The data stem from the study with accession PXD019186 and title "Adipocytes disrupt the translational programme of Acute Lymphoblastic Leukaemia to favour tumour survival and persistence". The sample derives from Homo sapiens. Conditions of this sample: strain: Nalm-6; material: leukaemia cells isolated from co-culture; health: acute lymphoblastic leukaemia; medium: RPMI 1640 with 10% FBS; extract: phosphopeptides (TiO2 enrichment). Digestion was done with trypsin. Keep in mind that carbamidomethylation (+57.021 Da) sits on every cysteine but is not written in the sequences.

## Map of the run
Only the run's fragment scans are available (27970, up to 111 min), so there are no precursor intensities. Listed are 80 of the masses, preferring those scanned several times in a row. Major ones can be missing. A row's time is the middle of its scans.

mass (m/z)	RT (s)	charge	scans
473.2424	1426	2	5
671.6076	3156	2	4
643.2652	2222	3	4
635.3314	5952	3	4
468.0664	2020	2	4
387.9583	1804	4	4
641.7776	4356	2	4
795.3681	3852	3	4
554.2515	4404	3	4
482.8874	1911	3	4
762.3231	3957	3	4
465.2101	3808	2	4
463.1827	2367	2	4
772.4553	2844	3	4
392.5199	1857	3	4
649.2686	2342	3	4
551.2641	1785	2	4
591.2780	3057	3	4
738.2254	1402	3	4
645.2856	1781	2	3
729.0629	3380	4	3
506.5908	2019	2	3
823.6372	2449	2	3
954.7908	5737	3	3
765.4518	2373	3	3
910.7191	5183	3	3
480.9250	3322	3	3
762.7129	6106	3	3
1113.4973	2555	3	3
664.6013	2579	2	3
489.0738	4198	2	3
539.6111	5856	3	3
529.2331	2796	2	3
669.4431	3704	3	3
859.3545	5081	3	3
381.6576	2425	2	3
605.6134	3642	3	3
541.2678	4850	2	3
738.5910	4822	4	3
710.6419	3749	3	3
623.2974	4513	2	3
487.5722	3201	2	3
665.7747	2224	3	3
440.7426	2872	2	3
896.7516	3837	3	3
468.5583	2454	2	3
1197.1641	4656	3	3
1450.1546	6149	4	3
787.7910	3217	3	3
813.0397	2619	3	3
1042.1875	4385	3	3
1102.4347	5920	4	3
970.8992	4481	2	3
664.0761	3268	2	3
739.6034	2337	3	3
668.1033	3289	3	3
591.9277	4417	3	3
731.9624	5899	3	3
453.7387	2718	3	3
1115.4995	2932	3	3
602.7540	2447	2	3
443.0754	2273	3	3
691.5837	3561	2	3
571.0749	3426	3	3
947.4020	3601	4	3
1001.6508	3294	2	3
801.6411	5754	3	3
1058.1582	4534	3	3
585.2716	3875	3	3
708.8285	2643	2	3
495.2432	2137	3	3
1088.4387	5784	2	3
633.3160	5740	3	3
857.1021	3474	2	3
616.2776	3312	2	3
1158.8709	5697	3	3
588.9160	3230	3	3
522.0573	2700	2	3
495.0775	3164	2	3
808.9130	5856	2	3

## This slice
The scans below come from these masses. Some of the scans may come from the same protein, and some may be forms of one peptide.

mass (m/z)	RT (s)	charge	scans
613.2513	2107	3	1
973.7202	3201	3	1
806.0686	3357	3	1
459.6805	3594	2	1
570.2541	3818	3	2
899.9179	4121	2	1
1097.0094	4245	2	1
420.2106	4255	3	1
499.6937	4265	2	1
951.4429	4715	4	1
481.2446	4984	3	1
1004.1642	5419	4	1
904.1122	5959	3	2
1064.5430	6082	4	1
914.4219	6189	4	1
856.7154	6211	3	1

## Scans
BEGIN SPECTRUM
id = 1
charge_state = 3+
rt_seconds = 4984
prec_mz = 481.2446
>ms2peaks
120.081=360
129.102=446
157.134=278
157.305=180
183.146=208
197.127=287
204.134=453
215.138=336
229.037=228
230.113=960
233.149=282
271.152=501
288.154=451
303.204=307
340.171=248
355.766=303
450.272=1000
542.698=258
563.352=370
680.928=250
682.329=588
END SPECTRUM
Sequence: RNS[Phospho]LGGDVLFVGK (confidence 0.99)
Fragment annotation: 204.134 [y2]; 303.204 [y3]; 450.272 [y4]; 563.352 [y5]; 271.152 [b2]; 129.102 [y1-H2O]; 340.171 [b3-H3PO4]; 682.329 [b7-H3PO4]; 120.081 [F immonium]

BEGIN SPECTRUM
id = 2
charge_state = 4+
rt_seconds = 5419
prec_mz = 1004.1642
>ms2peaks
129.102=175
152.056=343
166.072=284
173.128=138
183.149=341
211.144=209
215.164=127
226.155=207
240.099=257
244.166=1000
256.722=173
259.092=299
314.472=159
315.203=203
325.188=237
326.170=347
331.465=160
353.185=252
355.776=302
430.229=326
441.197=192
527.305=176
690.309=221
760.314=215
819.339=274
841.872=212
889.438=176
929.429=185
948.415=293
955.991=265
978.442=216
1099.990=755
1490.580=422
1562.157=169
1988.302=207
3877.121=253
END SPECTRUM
Sequence: QQLEEEEENFSRPQIDENPLDDNS[Phospho]EEEMEDAPK (confidence 0.65); or QQLEEEEENFS[Phospho]RPQIDENPLDDNSEEEMEDAPK (confidence 0.20)
The peaks do not settle the modification site.
Fragment annotation (top candidate): 244.166 [y2]; 315.203 [y3]; 430.229 [y4]; 690.309 [y6]; 819.339 [y7]; 948.415 [y8]; 929.429 [b15++]; 129.102 [y1-H2O]; 226.155 [y2-H2O]; 1490.580 [y13-H3PO4]; 240.099 [b2-NH3]; 353.185 [b3-NH3]; 978.442 [b16-NH3++]; 1099.990 [b18-NH3++]; 183.149 [int(PL-CO)]; 211.144 [int(PL)]; 259.092 [int(EE)]; 325.188 [int(NPL)]; 326.170 [int(PLD)]; 441.197 [int(PLDD)]

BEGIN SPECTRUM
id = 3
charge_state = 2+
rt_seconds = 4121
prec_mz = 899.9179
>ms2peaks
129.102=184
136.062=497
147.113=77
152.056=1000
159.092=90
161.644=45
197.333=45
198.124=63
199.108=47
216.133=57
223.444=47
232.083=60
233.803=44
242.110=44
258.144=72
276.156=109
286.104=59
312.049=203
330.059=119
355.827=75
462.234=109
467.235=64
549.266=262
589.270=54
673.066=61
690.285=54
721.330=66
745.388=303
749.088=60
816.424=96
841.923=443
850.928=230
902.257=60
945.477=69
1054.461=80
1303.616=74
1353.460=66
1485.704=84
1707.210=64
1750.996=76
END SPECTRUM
Sequence: KSS[Phospho]LTQEEAPVSWEK (confidence 0.85); or KS[Phospho]SLTQEEAPVSWEK (confidence 0.10); or KSSLT[Phospho]QEEAPVSWEK (confidence 0.05)
The peaks do not settle the modification site.
Fragment annotation (top candidate): 147.113 [y1]; 276.156 [y2]; 462.234 [y3]; 549.266 [y4]; 745.388 [y6]; 816.424 [y7]; 945.477 [y8]; 1303.616 [y11]; 216.133 [b2]; 129.102 [y1-H2O]; 258.144 [y2-H2O]; 198.124 [b2-H2O]; 199.108 [b2-NH3]; 850.928 [prec-H3PO4++]; 159.092 [W immonium]

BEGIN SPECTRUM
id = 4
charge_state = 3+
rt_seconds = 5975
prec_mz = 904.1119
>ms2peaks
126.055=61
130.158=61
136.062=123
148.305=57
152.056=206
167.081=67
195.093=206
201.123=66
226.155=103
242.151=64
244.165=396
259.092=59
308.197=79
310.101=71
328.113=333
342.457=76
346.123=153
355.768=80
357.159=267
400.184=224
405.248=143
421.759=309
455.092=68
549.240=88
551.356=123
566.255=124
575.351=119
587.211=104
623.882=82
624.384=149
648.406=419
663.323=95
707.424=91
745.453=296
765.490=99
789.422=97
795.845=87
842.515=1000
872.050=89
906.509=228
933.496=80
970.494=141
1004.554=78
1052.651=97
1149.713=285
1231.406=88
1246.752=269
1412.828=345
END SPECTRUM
Sequence: ESEVCPVPTNSPS[Phospho]PPPLPPPPPLPK (confidence 0.55); or ESEVCPVPTNS[Phospho]PSPPPLPPPPPLPK (confidence 0.40)
The peaks do not settle the modification site.
Fragment annotation (top candidate): 244.165 [y2]; 551.356 [y5]; 648.406 [y6]; 745.453 [y7]; 842.515 [y8]; 421.759 [y8++]; 1052.651 [y10]; 1149.713 [y11]; 575.351 [y11++]; 1246.752 [y12]; 623.882 [y12++]; 346.123 [b3]; 226.155 [y2-H2O]; 1412.828 [y14-H3PO4]; 906.509 [y18-H3PO4++]; 1004.554 [y20-H3PO4++]; 328.113 [b3-H2O]; 587.211 [b5-H2O]; 308.197 [int(PPL)]; 357.159 [int(VCP)]; 400.184 [int(PTNS)]; 405.248 [int(PPPL)]

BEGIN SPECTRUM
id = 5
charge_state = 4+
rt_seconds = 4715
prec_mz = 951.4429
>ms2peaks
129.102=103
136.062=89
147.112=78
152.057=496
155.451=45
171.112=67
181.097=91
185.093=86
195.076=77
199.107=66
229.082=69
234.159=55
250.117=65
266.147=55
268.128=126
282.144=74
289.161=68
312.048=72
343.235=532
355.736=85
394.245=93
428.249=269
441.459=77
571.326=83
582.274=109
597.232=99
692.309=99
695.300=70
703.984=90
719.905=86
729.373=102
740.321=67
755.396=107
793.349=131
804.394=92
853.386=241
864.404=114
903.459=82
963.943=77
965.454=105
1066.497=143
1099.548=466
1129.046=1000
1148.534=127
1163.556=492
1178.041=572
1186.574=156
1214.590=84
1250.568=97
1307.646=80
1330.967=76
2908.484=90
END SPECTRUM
Sequence: [Gln->pyro-Glu]-QHS[Phospho]NPGHAGPFPVVSVHNTTINPTSPTTATM[Oxidation]ANANR (confidence 0.75); or [Gln->pyro-Glu]-QHSNPGHAGPFPVVS[Phospho]VHNTTINPTSPTTATM[Oxidation]ANANR (confidence 0.05)
The peaks do not settle the modification site.
Fragment annotation (top candidate): 289.161 [y2]; 692.309 [y6]; 793.349 [y7]; 864.404 [y8]; 965.454 [y9]; 1066.497 [y10]; 1163.556 [y11]; 582.274 [y11++]; 1250.568 [y12]; 597.232 [b11++]; 695.300 [b13++]; 1178.041 [b22++]; 1148.534 [b33+++]; 1099.548 [y11-CH4SO]; 1129.046 [b22-H3PO4++]; 171.112 [int(PT-CO)]; 181.097 [int(PT-H2O)]; 185.093 [int(SP)]; 199.107 [int(PT)]

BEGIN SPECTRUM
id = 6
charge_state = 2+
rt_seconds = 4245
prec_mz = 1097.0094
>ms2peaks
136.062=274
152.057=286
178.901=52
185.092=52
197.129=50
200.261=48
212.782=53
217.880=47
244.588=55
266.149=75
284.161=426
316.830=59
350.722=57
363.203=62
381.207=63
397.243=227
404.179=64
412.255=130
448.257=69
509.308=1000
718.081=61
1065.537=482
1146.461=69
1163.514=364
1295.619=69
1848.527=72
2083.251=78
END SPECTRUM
Sequence: SPVLSNTTTEPASTMS[Phospho]PPPAK (confidence 0.75); or SPVLSNTTTEPAST[Phospho]MSPPPAK (confidence 0.10); or SPVLSNTTTEPAS[Phospho]TMSPPPAK (confidence 0.05)
The peaks do not settle the modification site.
Fragment annotation (top candidate): 412.255 [y4]; 509.308 [y5]; 1163.514 [y11]; 185.092 [b2]; 284.161 [b3]; 397.243 [b4]; 1065.537 [y11-H3PO4]; 1295.619 [y13-H3PO4]; 266.149 [b3-H2O]; 197.129 [int(PV)]; 363.203 [int(PPPA)]; 404.179 [int(SNTT)]

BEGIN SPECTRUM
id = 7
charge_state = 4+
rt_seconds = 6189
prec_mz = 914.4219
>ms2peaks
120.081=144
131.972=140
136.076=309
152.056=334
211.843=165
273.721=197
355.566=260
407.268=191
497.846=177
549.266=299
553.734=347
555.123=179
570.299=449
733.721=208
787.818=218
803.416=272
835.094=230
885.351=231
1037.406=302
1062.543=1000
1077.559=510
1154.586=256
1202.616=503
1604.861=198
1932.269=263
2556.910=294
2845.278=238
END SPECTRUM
Sequence: RSSSSS[Phospho]AAAST[Phospho]PPPGPPAPADPLGYLPLHGGYQYK (confidence 0.10); or RSSSS[Phospho]SAAAST[Phospho]PPPGPPAPADPLGYLPLHGGYQYK (confidence 0.10); or RSSS[Phospho]SSAAAST[Phospho]PPPGPPAPADPLGYLPLHGGYQYK (confidence 0.10); or RSS[Phospho]SSSAAAST[Phospho]PPPGPPAPADPLGYLPLHGGYQYK (confidence 0.10)
The peaks do not settle the modification site.
Fragment annotation (top candidate): 1062.543 [y9]; 803.416 [y14++]; 1077.559 [y20++]; 1154.586 [y22++]; 885.351 [b9]; 549.266 [int(PPAPAD)]; 136.076 [Y immonium]

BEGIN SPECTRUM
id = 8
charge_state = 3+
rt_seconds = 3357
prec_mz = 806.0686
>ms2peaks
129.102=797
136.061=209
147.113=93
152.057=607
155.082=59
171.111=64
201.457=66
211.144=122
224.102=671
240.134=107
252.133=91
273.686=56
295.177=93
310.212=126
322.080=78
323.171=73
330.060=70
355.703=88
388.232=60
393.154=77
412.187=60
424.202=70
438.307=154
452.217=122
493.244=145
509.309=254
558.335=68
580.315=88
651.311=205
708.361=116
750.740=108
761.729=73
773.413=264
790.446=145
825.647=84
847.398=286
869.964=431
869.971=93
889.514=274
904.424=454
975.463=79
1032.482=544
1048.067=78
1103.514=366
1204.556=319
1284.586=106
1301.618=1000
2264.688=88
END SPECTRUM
Sequence: S[Phospho]PGVEKPIVKPTAGAGPQETNMK (confidence 0.99)
Fragment annotation: 147.113 [y1]; 493.244 [y4]; 847.398 [y7]; 424.202 [y7++]; 904.424 [y8]; 975.463 [y9]; 1032.482 [y10]; 1103.514 [y11]; 1204.556 [y12]; 1301.618 [y13]; 651.311 [y13++]; 869.964 [y17++]; 1048.067 [y20++]; 322.080 [b3]; 129.102 [y1-H2O]; 1284.586 [y13-NH3]; 224.102 [b3-H3PO4]; 323.171 [b4-H3PO4]; 452.217 [b5-H3PO4]; 580.315 [b6-H3PO4]; 790.446 [b8-H3PO4]; 889.514 [b9-H3PO4]; 509.309 [b10-H3PO4++]; 773.413 [prec-H3PO4+++]; 155.082 [int(PG)]; 211.144 [int(PI)]; 310.212 [int(PIV)]; 438.307 [int(KPIV)]

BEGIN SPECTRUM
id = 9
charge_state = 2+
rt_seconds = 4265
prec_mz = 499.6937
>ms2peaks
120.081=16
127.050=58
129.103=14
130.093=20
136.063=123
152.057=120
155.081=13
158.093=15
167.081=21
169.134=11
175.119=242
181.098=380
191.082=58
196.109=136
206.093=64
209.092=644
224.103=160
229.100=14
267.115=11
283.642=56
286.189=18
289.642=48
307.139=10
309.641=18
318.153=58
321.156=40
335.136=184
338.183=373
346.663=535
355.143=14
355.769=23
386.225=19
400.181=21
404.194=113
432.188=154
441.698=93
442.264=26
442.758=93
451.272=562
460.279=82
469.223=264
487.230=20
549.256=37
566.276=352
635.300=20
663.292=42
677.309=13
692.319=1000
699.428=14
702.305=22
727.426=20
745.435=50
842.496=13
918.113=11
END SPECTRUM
Sequence: [Gln->pyro-Glu]-QPGS[Phospho]PMYR (confidence 0.99)
Fragment annotation: 175.119 [y1]; 338.183 [y2]; 469.223 [y3]; 566.276 [y4]; 283.642 [y4++]; 209.092 [b2]; 158.093 [y1-NH3]; 321.156 [y2-NH3]; 635.300 [y5-H3PO4]; 318.153 [y5-H3PO4++]; 692.319 [y6-H3PO4]; 346.663 [y6-H3PO4++]; 191.082 [b2-H2O]; 335.136 [b4-H3PO4]; 432.188 [b5-H3PO4]; 181.098 [a2]; 155.081 [int(PG)]; 229.100 [int(PM)]

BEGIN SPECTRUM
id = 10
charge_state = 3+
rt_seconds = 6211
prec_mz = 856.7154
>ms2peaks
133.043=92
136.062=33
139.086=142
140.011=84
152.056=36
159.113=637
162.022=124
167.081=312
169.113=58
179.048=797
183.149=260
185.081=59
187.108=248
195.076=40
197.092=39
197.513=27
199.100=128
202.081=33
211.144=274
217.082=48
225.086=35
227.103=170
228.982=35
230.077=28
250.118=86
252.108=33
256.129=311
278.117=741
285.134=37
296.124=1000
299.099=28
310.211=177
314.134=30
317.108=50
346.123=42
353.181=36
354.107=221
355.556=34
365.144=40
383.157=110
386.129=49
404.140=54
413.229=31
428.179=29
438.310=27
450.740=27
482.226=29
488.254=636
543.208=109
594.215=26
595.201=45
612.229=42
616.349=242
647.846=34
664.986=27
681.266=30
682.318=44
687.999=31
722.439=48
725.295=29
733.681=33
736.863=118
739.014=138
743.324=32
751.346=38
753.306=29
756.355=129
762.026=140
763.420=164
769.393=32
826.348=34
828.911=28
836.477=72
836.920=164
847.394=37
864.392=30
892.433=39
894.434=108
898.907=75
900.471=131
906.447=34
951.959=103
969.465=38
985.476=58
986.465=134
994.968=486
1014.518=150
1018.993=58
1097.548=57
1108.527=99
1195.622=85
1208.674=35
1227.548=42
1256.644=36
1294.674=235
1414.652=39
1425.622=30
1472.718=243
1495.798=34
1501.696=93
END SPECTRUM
Sequence: SVS[Phospho]PESNDSISEELNHFKPIVC (confidence 0.98)
Fragment annotation: 179.048 [y1]; 278.117 [y2]; 488.254 [y4]; 616.349 [y5]; 763.420 [y6]; 900.471 [y7]; 450.740 [y7++]; 1014.518 [y8]; 1256.644 [y10]; 1472.718 [y12]; 736.863 [y12++]; 836.920 [y14++]; 894.434 [y15++]; 994.968 [y17++]; 739.014 [y19+++]; 187.108 [b2]; 354.107 [b3]; 986.465 [y17-NH3++]; 256.129 [b3-H3PO4]; 353.181 [b4-H3PO4]; 482.226 [b5-H3PO4]; 159.113 [a2]; 183.149 [int(PI-CO)]; 202.081 [int(SN)]; 211.144 [int(PI)]; 217.082 [int(ES)]; 227.103 [int(PE)]; 230.077 [int(ND)]; 252.108 [int(NH)]; 285.134 [int(HF)]; 296.124 [int(PES-H2O)]; 299.099 [int(SND-H2O)]; 310.211 [int(PIV)]; 314.134 [int(PES)]; 317.108 [int(SND)]; 346.123 [int(SEE)]; 404.140 [int(SNDS)]; 413.229 [int(HFK)]; 428.179 [int(PESN)]; 438.310 [int(KPIV)]; 543.208 [int(PESND)]; 133.043 [C(cam) immonium]

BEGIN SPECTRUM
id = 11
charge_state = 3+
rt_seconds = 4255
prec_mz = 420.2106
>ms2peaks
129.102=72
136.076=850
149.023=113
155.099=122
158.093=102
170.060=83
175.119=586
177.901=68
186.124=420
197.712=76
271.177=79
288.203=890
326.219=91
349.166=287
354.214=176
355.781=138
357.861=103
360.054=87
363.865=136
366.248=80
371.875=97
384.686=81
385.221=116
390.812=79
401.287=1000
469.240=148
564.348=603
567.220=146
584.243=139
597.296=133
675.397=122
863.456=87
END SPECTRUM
Sequence: KGS[Phospho]VDQYLLR (confidence 0.99)
Fragment annotation: 175.119 [y1]; 288.203 [y2]; 401.287 [y3]; 564.348 [y4]; 186.124 [b2]; 567.220 [b5]; 158.093 [y1-NH3]; 271.177 [y2-NH3]; 354.214 [b4-H3PO4]; 469.240 [b5-H3PO4]; 597.296 [b6-H3PO4]; 136.076 [Y immonium]

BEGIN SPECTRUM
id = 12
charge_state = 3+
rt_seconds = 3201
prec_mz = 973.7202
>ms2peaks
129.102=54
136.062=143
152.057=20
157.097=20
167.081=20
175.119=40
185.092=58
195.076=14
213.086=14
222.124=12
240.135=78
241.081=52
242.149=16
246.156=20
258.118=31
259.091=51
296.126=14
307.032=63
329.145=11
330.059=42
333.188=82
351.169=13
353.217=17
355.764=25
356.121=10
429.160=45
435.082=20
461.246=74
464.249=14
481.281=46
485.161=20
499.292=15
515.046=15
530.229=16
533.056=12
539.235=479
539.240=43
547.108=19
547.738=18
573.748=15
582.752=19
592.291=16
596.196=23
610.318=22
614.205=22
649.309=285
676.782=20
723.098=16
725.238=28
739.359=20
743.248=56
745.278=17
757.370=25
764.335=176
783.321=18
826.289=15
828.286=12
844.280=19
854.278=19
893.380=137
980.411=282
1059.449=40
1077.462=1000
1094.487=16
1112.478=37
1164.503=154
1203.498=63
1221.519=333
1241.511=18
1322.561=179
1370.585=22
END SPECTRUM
Sequence: EKLQEEGGGS[Phospho]DEEETGSPSEDGMQSAR (confidence 0.99)
Fragment annotation: 175.119 [y1]; 246.156 [y2]; 333.188 [y3]; 461.246 [y4]; 592.291 [y5]; 649.309 [y6]; 764.335 [y7]; 893.380 [y8]; 980.411 [y9]; 1077.462 [y10]; 539.235 [y10++]; 1164.503 [y11]; 582.752 [y11++]; 1221.519 [y12]; 1322.561 [y13]; 499.292 [b4]; 757.370 [b6]; 222.124 [y4-H2O++]; 1059.449 [y10-H2O]; 530.229 [y10-H2O++]; 573.748 [y11-H2O++]; 1203.498 [y12-H2O]; 240.135 [b2-H2O]; 353.217 [b3-H2O]; 481.281 [b4-H2O]; 610.318 [b5-H2O]; 739.359 [b6-H2O]; 1112.478 [b11-H3PO4]; 157.097 [int(SP-CO)]; 167.081 [int(SP-H2O)]; 185.092 [int(SP)]; 241.081 [int(EE-H2O)]; 242.149 [int(LQ)]; 259.091 [int(EE)]; 329.145 [int(GSPS)]; 429.160 [int(PSED)]

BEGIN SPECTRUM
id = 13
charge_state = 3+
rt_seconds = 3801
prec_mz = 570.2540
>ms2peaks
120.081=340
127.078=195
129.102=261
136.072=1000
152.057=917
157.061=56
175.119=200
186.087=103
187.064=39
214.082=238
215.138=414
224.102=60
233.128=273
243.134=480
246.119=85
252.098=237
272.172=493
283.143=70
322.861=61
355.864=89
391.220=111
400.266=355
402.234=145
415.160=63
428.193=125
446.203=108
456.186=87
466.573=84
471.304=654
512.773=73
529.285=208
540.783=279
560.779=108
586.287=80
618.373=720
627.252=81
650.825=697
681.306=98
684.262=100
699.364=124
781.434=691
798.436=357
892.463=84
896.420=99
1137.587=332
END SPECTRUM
Sequence: SS[Phospho]GPYGGGGQYFAKPR (confidence 0.50); or S[Phospho]SGPYGGGGQYFAKPR (confidence 0.45)
The peaks do not settle the modification site.
Fragment annotation (top candidate): 175.119 [y1]; 272.172 [y2]; 400.266 [y3]; 471.304 [y4]; 618.373 [y5]; 781.434 [y6]; 391.220 [y6++]; 540.783 [y10++]; 1137.587 [y11]; 650.825 [y12++]; 466.573 [y13+++]; 892.463 [y7-NH3]; 560.779 [y11-NH3++]; 157.061 [b2-H3PO4]; 214.082 [b3-H3PO4]; 186.087 [int(GQ)]; 120.081 [F immonium]

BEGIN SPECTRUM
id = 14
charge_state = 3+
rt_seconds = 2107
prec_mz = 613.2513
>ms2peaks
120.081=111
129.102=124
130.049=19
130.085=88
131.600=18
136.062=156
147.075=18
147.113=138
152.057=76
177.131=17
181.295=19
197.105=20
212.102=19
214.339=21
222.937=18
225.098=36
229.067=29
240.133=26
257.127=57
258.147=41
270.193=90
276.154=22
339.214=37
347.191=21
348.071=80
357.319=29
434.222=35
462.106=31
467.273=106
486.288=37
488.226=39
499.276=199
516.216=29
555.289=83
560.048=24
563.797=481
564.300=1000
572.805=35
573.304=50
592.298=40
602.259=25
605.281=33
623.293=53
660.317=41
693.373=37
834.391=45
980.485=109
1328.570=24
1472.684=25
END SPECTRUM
Sequence: unassigned

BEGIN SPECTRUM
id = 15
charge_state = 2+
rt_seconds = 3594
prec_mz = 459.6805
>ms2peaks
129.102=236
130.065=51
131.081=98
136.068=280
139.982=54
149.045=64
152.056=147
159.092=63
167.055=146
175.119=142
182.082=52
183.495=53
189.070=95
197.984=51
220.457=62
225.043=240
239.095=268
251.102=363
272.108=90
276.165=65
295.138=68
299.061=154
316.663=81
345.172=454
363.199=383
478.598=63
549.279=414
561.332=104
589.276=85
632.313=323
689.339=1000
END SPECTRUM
Sequence: MGT[Phospho]WSTR (confidence 0.99)
Fragment annotation: 175.119 [y1]; 276.165 [y2]; 363.199 [y3]; 549.279 [y4]; 189.070 [b2]; 632.313 [y5-H3PO4]; 316.663 [y5-H3PO4++]; 689.339 [y6-H3PO4]; 345.172 [y6-H3PO4++]; 272.108 [b3-H3PO4]; 159.092 [W immonium]

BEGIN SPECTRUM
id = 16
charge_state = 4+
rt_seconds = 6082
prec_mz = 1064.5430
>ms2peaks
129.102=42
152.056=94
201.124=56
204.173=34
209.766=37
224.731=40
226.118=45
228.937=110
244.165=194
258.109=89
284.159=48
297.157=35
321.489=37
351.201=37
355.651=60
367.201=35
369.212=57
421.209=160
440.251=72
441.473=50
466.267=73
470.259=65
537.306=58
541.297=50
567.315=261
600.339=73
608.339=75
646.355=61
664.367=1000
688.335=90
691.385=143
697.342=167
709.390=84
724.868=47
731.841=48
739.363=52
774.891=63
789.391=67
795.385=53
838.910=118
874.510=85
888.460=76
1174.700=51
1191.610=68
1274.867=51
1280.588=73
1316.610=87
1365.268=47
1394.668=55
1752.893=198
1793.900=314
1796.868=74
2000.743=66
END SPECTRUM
Sequence: EVEQPRPQDSNLSLTVPAPTVAATPQLVTSSS[Phospho]PLPPPEPK (confidence 0.55); or EVEQPRPQDSNLSLTVPAPTVAATPQLVTSS[Phospho]SPLPPPEPK (confidence 0.15); or EVEQPRPQDSNLSLTVPAPTVAATPQLVTS[Phospho]SSPLPPPEPK (confidence 0.10); or EVEQPRPQDSNLSLTVPAPTVAATPQLVT[Phospho]SSSPLPPPEPK (confidence 0.05)
The peaks do not settle the modification site.
Fragment annotation (top candidate): 244.165 [y2]; 470.259 [y4]; 567.315 [y5]; 284.159 [y5++]; 664.367 [y6]; 874.510 [y8]; 1316.610 [y12]; 739.363 [b6]; 1280.588 [b11]; 697.342 [b12++]; 1793.900 [b16]; 129.102 [y1-H2O]; 646.355 [y6-H2O]; 688.335 [b12-H2O++]; 731.841 [b13-H2O++]; 838.910 [b15-H2O++]; 888.460 [b16-H2O++]; 201.124 [a2]; 226.118 [int(QP)]; 258.109 [int(EQ)]; 369.212 [int(TVPA)]; 421.209 [int(PPPE)]; 440.251 [int(TPQL)]; 466.267 [int(PAPTV)]; 537.306 [int(PAPTVA)]; 541.297 [int(PTVAAT)]

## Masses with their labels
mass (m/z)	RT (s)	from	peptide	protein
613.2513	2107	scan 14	unknown	-
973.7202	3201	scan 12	EKLQEEGGGS[Phospho]DEEETGSPSEDGMQSAR	PWP1
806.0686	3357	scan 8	S[Phospho]PGVEKPIVKPTAGAGPQETNMK	ASXL2
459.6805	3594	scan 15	MGT[Phospho]WSTR	CD19
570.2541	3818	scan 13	SS[Phospho]GPYGGGGQYFAKPR (site uncertain)	HNRNPA1
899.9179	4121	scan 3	KSS[Phospho]LTQEEAPVSWEK (site uncertain)	ASXL2
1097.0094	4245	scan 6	SPVLSNTTTEPASTMS[Phospho]PPPAK (site uncertain)	USP36
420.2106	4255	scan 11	KGS[Phospho]VDQYLLR	RNF169
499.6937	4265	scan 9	[Gln->pyro-Glu]-QPGS[Phospho]PMYR	USP36
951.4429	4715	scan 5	[Gln->pyro-Glu]-QHS[Phospho]NPGHAGPFPVVSVHNTTINPTSPTTATM[Oxidation]ANANR (uncertain)	TRIM33, if the peptide is right
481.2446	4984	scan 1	RNS[Phospho]LGGDVLFVGK	XRN2
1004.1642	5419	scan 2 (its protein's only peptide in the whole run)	QQLEEEEENFSRPQIDENPLDDNS[Phospho]EEEMEDAPK (site uncertain)	DNAJC21 (rests on one peptide)
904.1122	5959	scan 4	ESEVCPVPTNSPS[Phospho]PPPLPPPPPLPK (site uncertain)	ZBTB21
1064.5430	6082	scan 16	EVEQPRPQDSNLSLTVPAPTVAATPQLVTSSS[Phospho]PLPPPEPK (site uncertain)	PHF8
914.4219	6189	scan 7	RSSSSS[Phospho]AAAST[Phospho]PPPGPPAPADPLGYLPLHGGYQYK (only a guess)	RBM15B, if the peptide is right
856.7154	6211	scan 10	SVS[Phospho]PESNDSISEELNHFKPIVC	RNF169

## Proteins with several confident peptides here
- Scans 3 and 8: 2 peptides of Putative Polycomb group protein ASXL2 (ASXL2, Q76L83). These scans cover residues 530-552 and 569-583 of its 1435 residues.
- Scans 6 and 9: 2 peptides of Ubiquitin carboxyl-terminal hydrolase 36 (USP36, Q9P275). These scans cover residues 667-687 and 868-875 of its 1123 residues.
- Scans 10 and 11: 2 peptides of E3 ubiquitin-protein ligase RNF169 (RNF169, Q8NCN4). These scans cover residues 366-387 and 691-700 of its 708 residues.